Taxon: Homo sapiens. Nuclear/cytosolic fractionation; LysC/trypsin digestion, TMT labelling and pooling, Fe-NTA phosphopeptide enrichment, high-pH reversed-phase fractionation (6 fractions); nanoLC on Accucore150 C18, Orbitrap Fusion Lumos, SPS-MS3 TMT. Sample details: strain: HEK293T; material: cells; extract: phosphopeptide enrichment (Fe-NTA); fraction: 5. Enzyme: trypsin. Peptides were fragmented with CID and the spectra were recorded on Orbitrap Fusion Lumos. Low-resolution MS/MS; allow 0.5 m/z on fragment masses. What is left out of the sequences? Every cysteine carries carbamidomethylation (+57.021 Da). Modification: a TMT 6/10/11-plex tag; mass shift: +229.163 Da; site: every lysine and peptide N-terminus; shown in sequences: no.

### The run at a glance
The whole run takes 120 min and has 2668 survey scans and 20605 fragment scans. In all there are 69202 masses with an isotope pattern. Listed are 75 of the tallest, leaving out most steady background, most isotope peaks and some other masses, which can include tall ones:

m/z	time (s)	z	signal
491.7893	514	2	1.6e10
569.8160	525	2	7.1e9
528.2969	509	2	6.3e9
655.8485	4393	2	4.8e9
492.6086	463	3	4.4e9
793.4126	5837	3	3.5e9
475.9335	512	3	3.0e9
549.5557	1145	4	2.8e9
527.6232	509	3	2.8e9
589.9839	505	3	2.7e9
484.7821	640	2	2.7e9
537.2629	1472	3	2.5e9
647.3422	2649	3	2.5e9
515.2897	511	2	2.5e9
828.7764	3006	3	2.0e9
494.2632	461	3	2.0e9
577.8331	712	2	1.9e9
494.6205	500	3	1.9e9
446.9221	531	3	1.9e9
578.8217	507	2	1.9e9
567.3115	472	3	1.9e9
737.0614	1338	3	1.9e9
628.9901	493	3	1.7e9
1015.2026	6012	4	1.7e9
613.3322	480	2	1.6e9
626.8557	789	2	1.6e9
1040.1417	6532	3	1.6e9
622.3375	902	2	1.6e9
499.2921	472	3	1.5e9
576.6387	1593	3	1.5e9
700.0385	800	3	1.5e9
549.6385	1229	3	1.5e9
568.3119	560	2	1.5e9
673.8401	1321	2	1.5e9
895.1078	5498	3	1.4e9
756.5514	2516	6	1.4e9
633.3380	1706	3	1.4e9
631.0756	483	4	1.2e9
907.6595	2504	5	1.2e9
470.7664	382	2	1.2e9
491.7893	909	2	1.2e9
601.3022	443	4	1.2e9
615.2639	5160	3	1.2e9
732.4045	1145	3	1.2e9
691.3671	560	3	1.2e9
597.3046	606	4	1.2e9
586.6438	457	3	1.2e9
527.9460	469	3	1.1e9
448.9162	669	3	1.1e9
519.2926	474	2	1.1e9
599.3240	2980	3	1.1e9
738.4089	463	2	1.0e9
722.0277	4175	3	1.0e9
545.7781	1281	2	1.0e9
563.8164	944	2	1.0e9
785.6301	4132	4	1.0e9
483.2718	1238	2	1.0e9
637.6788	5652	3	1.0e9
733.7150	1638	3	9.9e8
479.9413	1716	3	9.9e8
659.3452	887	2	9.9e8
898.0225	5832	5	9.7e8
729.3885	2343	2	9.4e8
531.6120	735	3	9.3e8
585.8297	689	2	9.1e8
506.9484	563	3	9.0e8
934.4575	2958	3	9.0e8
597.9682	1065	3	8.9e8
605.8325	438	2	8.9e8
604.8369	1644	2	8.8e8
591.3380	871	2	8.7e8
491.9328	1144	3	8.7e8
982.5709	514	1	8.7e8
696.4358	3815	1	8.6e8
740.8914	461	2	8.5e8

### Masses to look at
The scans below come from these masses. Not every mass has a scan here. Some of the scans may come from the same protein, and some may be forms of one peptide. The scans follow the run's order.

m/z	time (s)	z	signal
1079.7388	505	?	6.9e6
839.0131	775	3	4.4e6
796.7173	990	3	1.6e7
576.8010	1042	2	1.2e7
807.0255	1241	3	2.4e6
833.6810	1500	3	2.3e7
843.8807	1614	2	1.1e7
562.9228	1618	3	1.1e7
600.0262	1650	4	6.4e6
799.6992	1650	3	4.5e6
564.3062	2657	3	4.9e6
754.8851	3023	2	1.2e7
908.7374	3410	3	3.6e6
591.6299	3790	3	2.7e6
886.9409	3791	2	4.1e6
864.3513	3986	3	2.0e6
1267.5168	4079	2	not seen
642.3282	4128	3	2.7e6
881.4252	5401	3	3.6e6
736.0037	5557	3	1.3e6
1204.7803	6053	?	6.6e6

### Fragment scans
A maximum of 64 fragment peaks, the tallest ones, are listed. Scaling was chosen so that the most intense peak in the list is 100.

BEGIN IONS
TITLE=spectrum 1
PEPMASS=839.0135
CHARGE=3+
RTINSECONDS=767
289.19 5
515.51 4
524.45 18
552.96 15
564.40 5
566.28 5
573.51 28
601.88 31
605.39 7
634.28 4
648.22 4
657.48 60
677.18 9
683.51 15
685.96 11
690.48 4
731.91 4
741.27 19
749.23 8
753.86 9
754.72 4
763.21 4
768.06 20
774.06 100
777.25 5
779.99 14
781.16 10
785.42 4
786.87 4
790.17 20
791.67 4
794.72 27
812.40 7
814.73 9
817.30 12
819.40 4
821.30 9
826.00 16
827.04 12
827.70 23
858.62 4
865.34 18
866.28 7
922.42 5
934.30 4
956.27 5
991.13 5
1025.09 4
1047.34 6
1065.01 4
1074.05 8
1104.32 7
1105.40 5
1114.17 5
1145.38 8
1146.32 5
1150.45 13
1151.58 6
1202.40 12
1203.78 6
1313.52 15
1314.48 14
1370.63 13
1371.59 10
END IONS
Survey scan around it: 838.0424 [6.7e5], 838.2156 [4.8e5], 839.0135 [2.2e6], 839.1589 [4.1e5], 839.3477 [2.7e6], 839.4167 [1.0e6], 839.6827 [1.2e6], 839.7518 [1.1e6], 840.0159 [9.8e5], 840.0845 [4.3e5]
Candidates, best first:
- NM[+15.9949]GGPYGGGNYGPGGSGGS[+79.9663]GGYGGR: very likely
- NM[+15.9949]GGPYGGGNYGPGGS[+79.9663]GGSGGYGGR: long shot
These differ only in where the modification sits.
From: Heterogeneous nuclear ribonucleoproteins A2/B1 (HNRNPA2B1, P22626)
Peak identities, assuming the first:
- y3, 289.19
- y6, 566.28
- y8, 790.17
- y10, 934.30
- y13, 1145.38
- y13 2+, 573.51
- y14, 1202.40
- y14 2+, 601.88
- y15 2+, 683.51
- b6, 865.34
- b7, 922.42
- b10, 1150.45
- b11, 1313.52
- b11 2+, 657.48
- b12, 1370.63
- b12 2+, 685.96
- y9-H3PO4, 749.23
- y13-H3PO4, 1047.34
- y14-H3PO4 2+, 552.96
- y15-H3PO4 2+, 634.28
- b14-H2O 2+, 753.86
- b22-H3PO4 2+, 1065.01
- y13-H3PO4 2+ or y12 2+, 524.45
- y19-NH3 2+ or y19-H2O 2+, 817.30
- y19 2+ or b16-H2O 2+, 826.00
- b6 13C, 866.28
- y13 13C, 1146.32
- b10 13C, 1151.58
- b11 13C, 1314.48
- b12 13C, 1371.59

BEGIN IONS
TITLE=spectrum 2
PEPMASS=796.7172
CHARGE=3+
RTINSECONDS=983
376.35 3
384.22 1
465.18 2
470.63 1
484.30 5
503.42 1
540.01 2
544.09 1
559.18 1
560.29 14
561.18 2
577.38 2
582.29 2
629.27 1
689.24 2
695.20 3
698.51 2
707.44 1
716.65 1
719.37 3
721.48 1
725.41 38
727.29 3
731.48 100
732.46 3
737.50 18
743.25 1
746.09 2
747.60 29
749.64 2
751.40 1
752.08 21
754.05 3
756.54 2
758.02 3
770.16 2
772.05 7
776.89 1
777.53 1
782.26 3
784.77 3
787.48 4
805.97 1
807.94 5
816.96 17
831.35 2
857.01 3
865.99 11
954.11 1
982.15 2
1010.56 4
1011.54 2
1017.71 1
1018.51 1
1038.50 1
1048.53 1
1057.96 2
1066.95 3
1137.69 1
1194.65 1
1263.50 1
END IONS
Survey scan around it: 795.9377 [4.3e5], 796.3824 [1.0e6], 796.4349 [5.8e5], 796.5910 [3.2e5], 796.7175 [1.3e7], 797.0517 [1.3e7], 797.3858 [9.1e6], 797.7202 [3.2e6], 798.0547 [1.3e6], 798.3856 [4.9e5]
Candidates, best first:
- PGPTPSGTNVGS[+79.9663]SGRS[+79.9663]PSK: toss-up
- PGPTPSGTNVGSS[+79.9663]GRS[+79.9663]PSK: long shot
- PGPTPS[+79.9663]GTNVGSSGRS[+79.9663]PSK: long shot
These differ only in where the modification sits.
From: Protein transport protein Sec61 subunit beta (SEC61B, P60468)
Peak identities, assuming the first:
- y1, 376.35
- y3, 560.29
- y4, 727.29
- b4, 582.29
- b15 2+, 831.35
- y9-H3PO4 2+, 577.38
- b15-H3PO4 2+, 782.26
- b16-H3PO4 2+, 865.99
- y3 13C, 561.18

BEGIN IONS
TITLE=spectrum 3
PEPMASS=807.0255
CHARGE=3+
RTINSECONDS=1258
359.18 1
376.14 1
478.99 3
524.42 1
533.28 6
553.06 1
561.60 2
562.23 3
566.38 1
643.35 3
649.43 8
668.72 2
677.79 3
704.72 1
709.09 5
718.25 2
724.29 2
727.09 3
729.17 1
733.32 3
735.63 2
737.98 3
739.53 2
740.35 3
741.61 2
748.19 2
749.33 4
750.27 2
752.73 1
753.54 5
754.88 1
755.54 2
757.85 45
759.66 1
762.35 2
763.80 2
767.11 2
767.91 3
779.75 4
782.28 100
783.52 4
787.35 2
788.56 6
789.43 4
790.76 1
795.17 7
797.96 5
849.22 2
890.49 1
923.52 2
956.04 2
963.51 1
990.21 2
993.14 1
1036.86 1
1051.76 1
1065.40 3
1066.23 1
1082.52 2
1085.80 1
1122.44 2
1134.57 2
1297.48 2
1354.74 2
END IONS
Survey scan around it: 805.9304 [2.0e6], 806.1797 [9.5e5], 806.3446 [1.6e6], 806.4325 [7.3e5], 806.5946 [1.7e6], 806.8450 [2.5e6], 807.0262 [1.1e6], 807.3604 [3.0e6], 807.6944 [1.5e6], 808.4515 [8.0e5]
Candidates, best first:
- NMGGPYGGGNYGPGGSGGSGGYGGR: very likely
From: Heterogeneous nuclear ribonucleoproteins A2/B1 (HNRNPA2B1, P22626)
Peak identities:
- y13, 1065.40
- y13 2+, 533.28
- y14, 1122.44
- y15 2+, 643.35
- b11, 1297.48
- b12, 1354.74
- b12 2+, 677.79
- y9-H2O, 749.33
- y9-H2O 13C, 750.27
- y13 13C, 1066.23

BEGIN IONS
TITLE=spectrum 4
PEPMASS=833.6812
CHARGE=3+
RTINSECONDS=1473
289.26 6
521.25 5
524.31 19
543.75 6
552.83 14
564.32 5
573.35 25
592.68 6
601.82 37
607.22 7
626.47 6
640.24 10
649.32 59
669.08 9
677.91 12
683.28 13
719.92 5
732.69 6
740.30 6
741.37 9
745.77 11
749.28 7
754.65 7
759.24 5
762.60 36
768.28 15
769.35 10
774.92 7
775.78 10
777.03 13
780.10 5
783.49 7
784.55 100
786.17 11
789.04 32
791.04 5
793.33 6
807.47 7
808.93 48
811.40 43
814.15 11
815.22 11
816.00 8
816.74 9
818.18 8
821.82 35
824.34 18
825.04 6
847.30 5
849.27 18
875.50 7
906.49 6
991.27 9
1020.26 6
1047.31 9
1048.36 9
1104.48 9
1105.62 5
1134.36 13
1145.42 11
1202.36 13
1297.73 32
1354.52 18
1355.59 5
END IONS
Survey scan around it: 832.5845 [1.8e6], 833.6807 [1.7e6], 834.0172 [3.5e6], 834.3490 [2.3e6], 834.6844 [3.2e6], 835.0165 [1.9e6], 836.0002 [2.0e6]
Compared with scan 1, the neutral mass is about 16.00 Da lighter. The peaks in common include scan 1's y3, y13, y13 2+, y14, y14 2+ and y15 2+. Shifted by that mass, divided by the ion's charge: scan 1's b6 to 849.27, b7 to 906.49, b11 to 1297.73, b11 2+ to 649.32, b12 to 1354.52.
Candidates, best first:
- NMGGPYGGGNYGPGGSGGS[+79.9663]GGYGGR: very likely
- NMGGPYGGGNYGPGGS[+79.9663]GGSGGYGGR: long shot
These differ only in where the modification sits.
From: Heterogeneous nuclear ribonucleoproteins A2/B1 (HNRNPA2B1, P22626)
Peak identities, assuming the first:
- y3, 289.26
- y9, 847.30
- y11, 991.27
- y12, 1048.36
- y13, 1145.42
- y13 2+, 573.35
- y14, 1202.36
- y14 2+, 601.82
- y15 2+, 683.28
- y16 2+, 740.30
- b6, 849.27
- b7, 906.49
- b9, 1020.26
- b11, 1297.73
- b11 2+, 649.32
- b12, 1354.52
- b12 2+, 677.91
- b15 2+, 783.49
- y9-H3PO4, 749.28
- y13-H3PO4, 1047.31
- y13-H3PO4 2+, 524.31
- y13-H2O 2+, 564.32
- y14-H3PO4, 1104.48
- y14-H3PO4 2+, 552.83
- y14-H2O 2+, 592.68
- y17-H3PO4 2+, 719.92
- y19-H3PO4 2+, 777.03
- y19-H2O 2+, 816.74
- b14-H2O 2+, 745.77
- b10 or b23 2+, 1134.36
- y14-H3PO4 13C, 1105.62
- b12 13C, 1355.59

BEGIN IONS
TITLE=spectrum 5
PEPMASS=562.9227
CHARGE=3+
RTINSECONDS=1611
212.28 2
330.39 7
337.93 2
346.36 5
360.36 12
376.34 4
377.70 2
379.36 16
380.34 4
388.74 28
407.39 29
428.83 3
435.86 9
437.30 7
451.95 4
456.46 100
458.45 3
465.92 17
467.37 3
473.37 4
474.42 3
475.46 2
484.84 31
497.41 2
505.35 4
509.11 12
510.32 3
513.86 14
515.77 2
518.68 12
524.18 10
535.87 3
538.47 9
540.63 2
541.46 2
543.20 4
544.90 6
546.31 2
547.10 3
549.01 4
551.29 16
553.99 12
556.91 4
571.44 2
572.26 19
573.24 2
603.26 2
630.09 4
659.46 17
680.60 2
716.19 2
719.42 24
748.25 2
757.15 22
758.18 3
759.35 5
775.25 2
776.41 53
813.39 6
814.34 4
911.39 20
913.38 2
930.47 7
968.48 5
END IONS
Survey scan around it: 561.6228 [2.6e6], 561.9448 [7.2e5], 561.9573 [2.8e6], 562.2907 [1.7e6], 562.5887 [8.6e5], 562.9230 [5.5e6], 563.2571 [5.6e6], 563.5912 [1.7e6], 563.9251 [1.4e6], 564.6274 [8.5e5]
Candidates, best first:
- GGGGNFGPGPGS[+79.9663]NFR: near certain
From: Heterogeneous nuclear ribonucleoproteins A2/B1 (HNRNPA2B1, P22626)
Peak identities:
- y4, 603.26
- y6 2+, 379.36
- y8, 911.39
- y8 2+, 456.46
- y9, 968.48
- y9 2+, 484.84
- b5, 572.26
- b6, 719.42
- b6 2+, 360.36
- b7, 776.41
- b7 2+, 388.74
- b8 2+, 437.30
- b9, 930.47
- b9 2+, 465.92
- y6-H3PO4, 659.46
- y8-H3PO4, 813.39
- y9-H3PO4 2+, 435.86
- b7-NH3, 759.35
- b14 2+ or y6, 757.15
- b5 13C, 573.24

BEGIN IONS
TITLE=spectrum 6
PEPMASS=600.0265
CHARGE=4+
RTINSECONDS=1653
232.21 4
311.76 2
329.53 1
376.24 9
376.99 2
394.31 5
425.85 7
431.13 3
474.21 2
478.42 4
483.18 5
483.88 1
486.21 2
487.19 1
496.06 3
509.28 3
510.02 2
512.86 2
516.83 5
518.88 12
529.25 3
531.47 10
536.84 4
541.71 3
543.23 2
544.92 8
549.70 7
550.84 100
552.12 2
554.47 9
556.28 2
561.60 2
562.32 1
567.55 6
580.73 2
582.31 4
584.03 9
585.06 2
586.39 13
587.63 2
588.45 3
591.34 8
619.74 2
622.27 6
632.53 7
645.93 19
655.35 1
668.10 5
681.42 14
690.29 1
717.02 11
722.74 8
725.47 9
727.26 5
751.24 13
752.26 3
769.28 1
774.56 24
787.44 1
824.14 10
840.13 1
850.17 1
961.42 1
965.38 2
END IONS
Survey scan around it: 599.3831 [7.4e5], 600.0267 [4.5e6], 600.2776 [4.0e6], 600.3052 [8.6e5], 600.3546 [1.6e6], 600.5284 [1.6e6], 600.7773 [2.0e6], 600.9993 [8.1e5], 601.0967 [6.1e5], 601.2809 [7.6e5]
Candidates, best first:
- SSM[+15.9949]AEVDAAMAARPHS[+79.9663]IDGR: near certain
From: Heterogeneous nuclear ribonucleoproteins A2/B1 (HNRNPA2B1, P22626)
Peak identities:
- y2, 232.21
- y8 2+, 509.28
- y9 2+, 544.92
- y11 2+, 645.93
- y12 2+, 681.42
- y13 2+, 717.02
- y14 2+, 774.56
- y15 2+, 824.14
- b3, 550.84
- b4, 622.27
- b5, 751.24
- b8 2+, 518.88
- b9 2+, 554.47
- y5-H3PO4, 529.25
- y10-H3PO4 2+, 531.47
- y14-H3PO4 2+, 725.47
- a2 or b5 2+, 376.24
- b5 13C, 752.26

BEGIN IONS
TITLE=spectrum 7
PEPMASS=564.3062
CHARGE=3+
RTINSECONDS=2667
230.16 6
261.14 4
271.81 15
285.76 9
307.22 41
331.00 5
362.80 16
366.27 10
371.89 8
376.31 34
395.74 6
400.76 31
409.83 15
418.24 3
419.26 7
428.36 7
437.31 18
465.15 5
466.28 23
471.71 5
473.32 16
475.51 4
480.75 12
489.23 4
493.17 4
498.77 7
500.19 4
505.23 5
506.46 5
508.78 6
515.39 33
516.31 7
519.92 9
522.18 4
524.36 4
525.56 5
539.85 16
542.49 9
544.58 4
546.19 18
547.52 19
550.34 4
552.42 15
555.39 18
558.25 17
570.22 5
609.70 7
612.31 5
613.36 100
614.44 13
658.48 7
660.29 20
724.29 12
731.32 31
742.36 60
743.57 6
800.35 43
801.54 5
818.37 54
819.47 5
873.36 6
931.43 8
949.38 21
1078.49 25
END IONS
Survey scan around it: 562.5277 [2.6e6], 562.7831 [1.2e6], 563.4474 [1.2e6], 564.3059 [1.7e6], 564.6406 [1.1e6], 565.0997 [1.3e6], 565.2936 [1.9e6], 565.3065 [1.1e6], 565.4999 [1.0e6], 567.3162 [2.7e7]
Candidates, best first:
- TSLEASMEAS[-18.0106]PK: very likely
From: MAP7 domain-containing protein 3 (MAP7D3, Q8IWC1)
Peak identities:
- y1, 376.31
- y2, 473.32
- y3 2+, 271.81
- y4, 613.36
- y4 2+, 307.22
- y5, 742.36
- y5 2+, 371.89
- y6, 873.36
- y6 2+, 437.31
- y7 2+, 480.75
- b2, 418.24
- b4, 660.29
- b5, 731.32
- b5 2+, 366.27
- b6, 818.37
- b6 2+, 409.83
- b7, 949.38
- b8, 1078.49
- b8 2+, 539.85
- b10 2+, 609.70
- b11 2+, 658.48
- y3-H2O, 524.36
- y5-H2O, 724.29
- y7-H2O 2+, 471.71
- b6-H2O, 800.35
- b6-H2O 2+, 400.76
- b7-H2O, 931.43
- b7-H2O 2+, 466.28
- precursor-H2O 3+, 558.25
- y4 13C, 614.44
- b6-H2O 13C, 801.54
- b6 13C, 819.47

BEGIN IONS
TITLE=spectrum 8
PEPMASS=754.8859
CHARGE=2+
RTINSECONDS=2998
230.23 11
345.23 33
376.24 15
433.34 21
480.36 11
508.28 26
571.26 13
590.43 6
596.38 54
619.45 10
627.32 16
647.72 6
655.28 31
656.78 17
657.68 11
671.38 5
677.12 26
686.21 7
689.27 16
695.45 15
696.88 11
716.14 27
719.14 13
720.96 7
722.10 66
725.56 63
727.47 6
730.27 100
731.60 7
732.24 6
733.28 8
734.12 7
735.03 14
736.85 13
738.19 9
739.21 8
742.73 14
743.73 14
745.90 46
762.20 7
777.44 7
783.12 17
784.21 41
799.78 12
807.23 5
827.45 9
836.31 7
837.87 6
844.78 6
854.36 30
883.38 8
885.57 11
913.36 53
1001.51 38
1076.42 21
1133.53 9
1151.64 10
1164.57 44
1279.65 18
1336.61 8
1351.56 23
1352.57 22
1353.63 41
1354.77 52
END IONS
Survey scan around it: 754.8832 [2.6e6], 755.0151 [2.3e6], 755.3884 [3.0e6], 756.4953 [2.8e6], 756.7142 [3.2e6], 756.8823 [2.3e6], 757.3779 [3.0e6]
Candidates, best first:
- DYFEEYGK: near certain
From: Heterogeneous nuclear ribonucleoproteins A2/B1 (HNRNPA2B1, P22626)
Peak identities:
- y1, 376.24
- y2, 433.34
- y3, 596.38
- y4, 725.56
- y5, 854.36
- y6, 1001.51
- y7, 1164.57
- b1, 345.23
- b2, 508.28
- b3, 655.28
- b5, 913.36
- b6, 1076.42
- b7, 1133.53
- y5-H2O, 836.31
- a2, 480.36
- a3, 627.32
- precursor-H2O 2+, 745.90

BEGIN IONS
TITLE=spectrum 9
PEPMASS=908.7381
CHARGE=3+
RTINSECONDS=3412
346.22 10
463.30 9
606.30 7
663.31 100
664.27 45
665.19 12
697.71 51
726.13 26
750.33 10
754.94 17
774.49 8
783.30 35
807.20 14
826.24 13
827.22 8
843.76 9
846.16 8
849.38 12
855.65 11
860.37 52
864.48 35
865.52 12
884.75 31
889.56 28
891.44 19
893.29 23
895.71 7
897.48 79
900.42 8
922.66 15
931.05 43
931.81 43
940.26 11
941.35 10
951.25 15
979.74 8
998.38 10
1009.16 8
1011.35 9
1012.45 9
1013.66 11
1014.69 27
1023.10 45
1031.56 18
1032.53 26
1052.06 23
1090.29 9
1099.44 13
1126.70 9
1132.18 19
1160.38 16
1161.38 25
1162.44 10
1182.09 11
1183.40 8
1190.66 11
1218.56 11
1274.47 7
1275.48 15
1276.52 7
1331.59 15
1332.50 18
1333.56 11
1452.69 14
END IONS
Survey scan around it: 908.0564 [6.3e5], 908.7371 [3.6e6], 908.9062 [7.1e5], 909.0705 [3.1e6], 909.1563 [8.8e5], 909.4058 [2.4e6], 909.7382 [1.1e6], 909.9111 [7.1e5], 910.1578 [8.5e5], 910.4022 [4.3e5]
Candidates, best first:
- GFGDGYNGYGGGPGGGNFGGSPGYGGGR: very likely
From: Heterogeneous nuclear ribonucleoproteins A2/B1 (HNRNPA2B1, P22626)
Peak identities:
- y4, 346.22
- y8, 750.33
- y9, 807.20
- y11, 1011.35
- y16 2+, 697.71
- y17 2+, 726.13
- y19 2+, 783.30
- y21 2+, 893.29
- b4, 606.30
- b6, 826.24
- b7, 940.26
- b9, 1160.38
- b11, 1274.47
- b12, 1331.59
- b18 2+, 931.05
- b25 2+, 1218.56
- b27 2+, 1275.48
- b23-H2O 2+, 1099.44
- a3, 463.30
- y7 or b5, 663.31
- y10 or y20 2+, 864.48
- y23 2+ or b21 2+, 1031.56
- b6 13C, 827.22

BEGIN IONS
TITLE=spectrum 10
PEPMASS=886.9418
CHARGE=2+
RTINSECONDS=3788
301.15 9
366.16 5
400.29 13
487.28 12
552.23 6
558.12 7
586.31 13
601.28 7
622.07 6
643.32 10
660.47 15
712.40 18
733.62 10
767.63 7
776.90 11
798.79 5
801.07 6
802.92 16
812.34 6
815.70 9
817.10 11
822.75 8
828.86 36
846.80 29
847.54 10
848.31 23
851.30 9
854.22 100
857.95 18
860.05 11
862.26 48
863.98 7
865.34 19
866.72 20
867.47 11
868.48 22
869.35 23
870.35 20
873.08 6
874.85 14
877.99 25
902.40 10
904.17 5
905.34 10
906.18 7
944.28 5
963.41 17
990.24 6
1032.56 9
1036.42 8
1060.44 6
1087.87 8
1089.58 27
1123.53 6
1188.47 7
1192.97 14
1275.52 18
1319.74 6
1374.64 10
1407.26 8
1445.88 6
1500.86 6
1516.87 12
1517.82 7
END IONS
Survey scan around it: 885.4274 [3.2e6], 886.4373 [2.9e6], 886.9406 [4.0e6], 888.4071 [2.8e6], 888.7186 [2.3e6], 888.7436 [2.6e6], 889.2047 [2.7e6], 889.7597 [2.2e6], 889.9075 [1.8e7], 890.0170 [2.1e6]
Candidates, best first:
- AVSVGS[+79.9663]QPSVFTER: very likely
- AVSVGSQPS[+79.9663]VFTER: long shot
These differ only in where the modification sits.
From: Tyrosine-protein phosphatase non-receptor type 21 (PTPN21, Q16825)
Peak identities, assuming the first:
- y4, 552.23
- y8, 963.41
- b1, 301.15
- b2, 400.29
- b3, 487.28
- b4, 586.31
- b5, 643.32
- y9-H3PO4, 1032.56
- y10-H3PO4, 1089.58
- y11-H3PO4, 1188.47
- y12-H3PO4, 1275.52
- y13-H3PO4, 1374.64
- b6-H3PO4, 712.40
- b10-H3PO4, 1123.53
- b13-H3PO4, 1500.86
- precursor-H2O 2+, 877.99

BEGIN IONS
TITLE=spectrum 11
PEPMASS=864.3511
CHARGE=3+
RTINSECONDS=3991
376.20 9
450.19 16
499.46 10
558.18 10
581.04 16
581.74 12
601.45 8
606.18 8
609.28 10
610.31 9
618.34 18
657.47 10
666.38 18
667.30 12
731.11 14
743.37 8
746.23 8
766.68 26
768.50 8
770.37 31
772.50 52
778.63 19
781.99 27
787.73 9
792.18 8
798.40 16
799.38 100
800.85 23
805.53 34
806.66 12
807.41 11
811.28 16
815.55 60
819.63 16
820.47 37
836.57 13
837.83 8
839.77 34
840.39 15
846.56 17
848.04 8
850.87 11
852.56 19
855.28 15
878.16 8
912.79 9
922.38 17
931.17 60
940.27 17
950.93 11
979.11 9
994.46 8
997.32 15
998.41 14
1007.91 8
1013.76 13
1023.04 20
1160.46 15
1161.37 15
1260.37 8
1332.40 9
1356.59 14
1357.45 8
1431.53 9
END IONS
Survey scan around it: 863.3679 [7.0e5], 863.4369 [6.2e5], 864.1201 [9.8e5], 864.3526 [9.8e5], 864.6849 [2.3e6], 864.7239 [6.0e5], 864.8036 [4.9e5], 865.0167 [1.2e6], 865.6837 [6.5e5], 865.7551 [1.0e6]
Relative to scan 9, this peptide measures about 133.16 Da lighter. Shared peaks include scan 9's b4, b7, b9 and b18 2+. Moved by the same mass: that scan's y11 to 878.16 (y9 here).
Candidates, best first:
- GFGDGYNGYGGGPGGGNFGGS[+79.9663]PGYGG: very likely
From: Heterogeneous nuclear ribonucleoproteins A2/B1 (HNRNPA2B1, P22626)
Peak identities:
- y5, 450.19
- y8, 731.11
- y9, 878.16
- y14, 1260.37
- y17, 1431.53
- b4, 606.18
- b7, 940.27
- b8, 997.32
- b9, 1160.46
- b14 2+, 743.37
- b16 2+, 800.85
- b18 2+, 931.17
- b20-H2O 2+, 979.11

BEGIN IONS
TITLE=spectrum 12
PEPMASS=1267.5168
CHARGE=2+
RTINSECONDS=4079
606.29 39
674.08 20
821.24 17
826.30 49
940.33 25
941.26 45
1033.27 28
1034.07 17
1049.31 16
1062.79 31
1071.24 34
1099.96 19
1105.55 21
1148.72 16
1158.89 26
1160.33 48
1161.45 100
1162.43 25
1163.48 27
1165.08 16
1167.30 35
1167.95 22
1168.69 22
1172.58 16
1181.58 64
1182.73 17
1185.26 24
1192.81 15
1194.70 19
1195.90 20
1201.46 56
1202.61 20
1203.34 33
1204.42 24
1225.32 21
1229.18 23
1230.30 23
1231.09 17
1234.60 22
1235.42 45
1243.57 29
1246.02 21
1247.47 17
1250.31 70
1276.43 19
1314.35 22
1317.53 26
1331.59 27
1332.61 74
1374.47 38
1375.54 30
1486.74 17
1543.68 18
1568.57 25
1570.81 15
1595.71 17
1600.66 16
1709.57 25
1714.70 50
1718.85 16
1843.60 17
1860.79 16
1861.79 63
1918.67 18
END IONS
Relative to scan 11, this peptide measures about 57.01 Da lighter. The peaks in common include scan 11's b4, b7 and b9. Moved by the same mass: scan 11's y8 to 674.08 (y7 here), y9 to 821.24 (y8 here), y14 to 1203.34 (y13 here), y17 to 1374.47 (y16 here).
Candidates, best first:
- GFGDGYNGYGGGPGGGNFGGS[+79.9663]PGYG: very likely
From: Heterogeneous nuclear ribonucleoproteins A2/B1 (HNRNPA2B1, P22626)
Peak identities:
- y7, 674.08
- y8, 821.24
- y11, 1049.31
- y13, 1203.34
- y15, 1317.53
- y16, 1374.47
- b4, 606.29
- b6, 826.30
- b7, 940.33
- b9, 1160.33
- b12, 1331.59
- b18, 1860.79
- y13-H3PO4, 1105.55
- y16-H3PO4, 1276.43
- y13 13C, 1204.42
- y16 13C, 1375.54

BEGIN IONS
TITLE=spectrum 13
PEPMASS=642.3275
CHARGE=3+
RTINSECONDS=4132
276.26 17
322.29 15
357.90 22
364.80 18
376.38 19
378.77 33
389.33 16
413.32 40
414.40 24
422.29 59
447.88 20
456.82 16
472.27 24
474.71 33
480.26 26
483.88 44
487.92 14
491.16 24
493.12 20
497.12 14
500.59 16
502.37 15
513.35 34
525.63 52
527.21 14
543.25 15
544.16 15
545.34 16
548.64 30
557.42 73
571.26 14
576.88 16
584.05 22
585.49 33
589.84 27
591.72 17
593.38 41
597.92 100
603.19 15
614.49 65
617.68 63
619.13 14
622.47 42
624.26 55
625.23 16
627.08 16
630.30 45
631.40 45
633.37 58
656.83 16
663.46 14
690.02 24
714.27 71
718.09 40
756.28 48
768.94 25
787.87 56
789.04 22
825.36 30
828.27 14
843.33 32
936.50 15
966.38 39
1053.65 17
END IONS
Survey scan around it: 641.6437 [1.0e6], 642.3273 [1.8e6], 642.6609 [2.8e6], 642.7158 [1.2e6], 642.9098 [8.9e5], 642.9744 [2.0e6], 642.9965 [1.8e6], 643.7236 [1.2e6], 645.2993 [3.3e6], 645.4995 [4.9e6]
Candidates, best first:
- HLYISS[+79.9663]SNPDLITR: toss-up
- HLYISSS[+79.9663]NPDLITR: long shot
- HLYIS[+79.9663]SSNPDLITR: long shot
These differ only in where the modification sits.
From: Tyrosine-protein phosphatase non-receptor type 21 (PTPN21, Q16825)
Peak identities, assuming the first:
- y3, 389.33
- y4, 502.37
- y6, 714.27
- y7, 828.27
- y10 2+, 585.49
- b2, 480.26
- b3 2+, 322.29
- b4, 756.28
- b4 2+, 378.77
- b5, 843.33
- b5 2+, 422.29
- b11 2+, 768.94
- b6-H3PO4 2+, 456.82
- b8-H3PO4 2+, 557.42
- b10-H3PO4 2+, 663.46
- b12 2+ or b5-H2O, 825.36

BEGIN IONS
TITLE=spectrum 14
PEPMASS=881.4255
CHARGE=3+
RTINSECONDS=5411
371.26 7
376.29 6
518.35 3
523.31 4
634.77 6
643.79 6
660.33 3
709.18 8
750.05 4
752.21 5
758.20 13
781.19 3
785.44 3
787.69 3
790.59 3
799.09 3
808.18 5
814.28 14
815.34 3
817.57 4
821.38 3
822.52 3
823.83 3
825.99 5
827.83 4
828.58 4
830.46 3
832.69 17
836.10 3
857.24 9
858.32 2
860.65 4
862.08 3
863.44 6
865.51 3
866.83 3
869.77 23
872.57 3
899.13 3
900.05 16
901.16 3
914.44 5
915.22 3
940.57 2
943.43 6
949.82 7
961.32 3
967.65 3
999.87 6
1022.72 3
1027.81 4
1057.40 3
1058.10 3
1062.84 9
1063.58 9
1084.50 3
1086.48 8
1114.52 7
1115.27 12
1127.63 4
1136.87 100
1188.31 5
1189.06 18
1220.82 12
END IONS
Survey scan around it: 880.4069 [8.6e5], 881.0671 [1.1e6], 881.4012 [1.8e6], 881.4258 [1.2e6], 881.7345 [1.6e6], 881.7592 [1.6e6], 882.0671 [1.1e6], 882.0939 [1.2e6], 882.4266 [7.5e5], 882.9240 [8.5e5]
Candidates, best first:
- TDKSSAS[+79.9663]APDVDDPEAFPALA: long shot
- TDKSS[+79.9663]ASAPDVDDPEAFPALA: long shot
- TDKS[+79.9663]SASAPDVDDPEAFPALA: long shot
- T[+79.9663]DKSSASAPDVDDPEAFPALA: long shot
These differ only in where the modification sits.
From: SERPINE1 mRNA-binding protein 1 (SERBP1, Q8NC51)
Peak identities, assuming the first:
- y4, 371.26
- y5, 518.35
- b12 2+, 857.24
- b16 2+, 1062.84
- b17 2+, 1136.87
- b19 2+, 1220.82
- b4-H2O, 872.57
- b12-H3PO4 2+, 808.18
- b13-H3PO4 2+, 865.51

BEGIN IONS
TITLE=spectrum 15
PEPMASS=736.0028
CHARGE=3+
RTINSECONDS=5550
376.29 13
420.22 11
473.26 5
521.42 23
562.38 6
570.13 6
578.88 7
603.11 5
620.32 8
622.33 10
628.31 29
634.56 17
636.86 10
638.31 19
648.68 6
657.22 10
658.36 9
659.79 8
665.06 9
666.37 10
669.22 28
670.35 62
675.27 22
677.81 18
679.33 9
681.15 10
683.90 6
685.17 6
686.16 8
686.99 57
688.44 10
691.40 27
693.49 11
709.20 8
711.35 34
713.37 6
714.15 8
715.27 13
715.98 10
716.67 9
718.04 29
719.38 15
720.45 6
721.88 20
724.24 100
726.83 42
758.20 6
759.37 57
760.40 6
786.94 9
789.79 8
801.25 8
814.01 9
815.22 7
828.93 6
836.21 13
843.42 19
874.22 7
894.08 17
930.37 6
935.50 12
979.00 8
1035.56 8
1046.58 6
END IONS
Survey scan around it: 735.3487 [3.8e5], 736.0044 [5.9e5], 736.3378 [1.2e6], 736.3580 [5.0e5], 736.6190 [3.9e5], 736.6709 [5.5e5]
Candidates, best first:
- DGLLMPSMS[+79.9663]ESDLTTSGR: toss-up
- DGLLMPS[+79.9663]MSESDLTTSGR: long shot
These differ only in where the modification sits.
From: Tyrosine-protein phosphatase non-receptor type 21 (PTPN21, Q16825)
Peak identities, assuming the first:
- y4, 420.22
- y5, 521.42
- y8, 836.21
- y13 2+, 724.24
- y14 2+, 789.79
- b4, 628.31
- b5, 759.37
- b12 2+, 786.94
- b13 2+, 843.42
- b10-H3PO4 2+, 636.86
- b15-H2O 2+, 935.50
- a8, 1046.58
- b14 2+ or y16-H2O 2+, 894.08
- b5 13C, 760.40

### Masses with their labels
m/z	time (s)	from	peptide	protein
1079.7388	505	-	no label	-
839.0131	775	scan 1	NM[+15.9949]GGPYGGGNYGPGGSGGS[+79.9663]GGYGGR (site uncertain)	HNRNPA2B1
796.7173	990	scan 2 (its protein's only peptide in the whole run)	PGPTPSGTNVGS[+79.9663]SGRS[+79.9663]PSK (site uncertain)	SEC61B (rests on one peptide)
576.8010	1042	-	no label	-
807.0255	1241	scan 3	NMGGPYGGGNYGPGGSGGSGGYGGR	HNRNPA2B1
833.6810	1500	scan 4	NMGGPYGGGNYGPGGSGGS[+79.9663]GGYGGR (site uncertain)	HNRNPA2B1
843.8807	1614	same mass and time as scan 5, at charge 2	GGGGNFGPGPGS[+79.9663]NFR	HNRNPA2B1
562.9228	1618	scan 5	GGGGNFGPGPGS[+79.9663]NFR	HNRNPA2B1
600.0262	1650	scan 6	SSM[+15.9949]AEVDAAMAARPHS[+79.9663]IDGR	HNRNPA2B1
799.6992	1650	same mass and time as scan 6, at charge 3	SSM[+15.9949]AEVDAAMAARPHS[+79.9663]IDGR	HNRNPA2B1
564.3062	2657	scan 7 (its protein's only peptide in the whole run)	TSLEASMEAS[-18.0106]PK	MAP7D3 (rests on one peptide)
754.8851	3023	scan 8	DYFEEYGK	HNRNPA2B1
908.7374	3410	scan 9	GFGDGYNGYGGGPGGGNFGGSPGYGGGR	HNRNPA2B1
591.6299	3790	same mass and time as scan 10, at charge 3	AVSVGS[+79.9663]QPSVFTER (site uncertain)	PTPN21
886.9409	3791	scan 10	AVSVGS[+79.9663]QPSVFTER (site uncertain)	PTPN21
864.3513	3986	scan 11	GFGDGYNGYGGGPGGGNFGGS[+79.9663]PGYGG	HNRNPA2B1
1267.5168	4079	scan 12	GFGDGYNGYGGGPGGGNFGGS[+79.9663]PGYG	HNRNPA2B1
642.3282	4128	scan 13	HLYISS[+79.9663]SNPDLITR (site uncertain)	PTPN21
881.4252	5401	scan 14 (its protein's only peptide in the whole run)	TDKSSAS[+79.9663]APDVDDPEAFPALA (site uncertain)	SERBP1 (rests on one peptide)
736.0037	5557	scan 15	DGLLMPSMS[+79.9663]ESDLTTSGR (site uncertain)	PTPN21
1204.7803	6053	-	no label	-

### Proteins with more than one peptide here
- Scans 1, 3, 4, 5, 6, 8, 9, 11 and 12: 7 peptides of Heterogeneous nuclear ribonucleoproteins A2/B1 (HNRNPA2B1, P22626). These scans cover residues 70-89, 130-137, 214-228, 239-266 and 326-350 of its 353 residues.
- Scans 10, 13 and 15: 3 peptides of Tyrosine-protein phosphatase non-receptor type 21 (PTPN21, Q16825). These scans cover residues 584-597, 668-681 and 789-806 of its 1174 residues.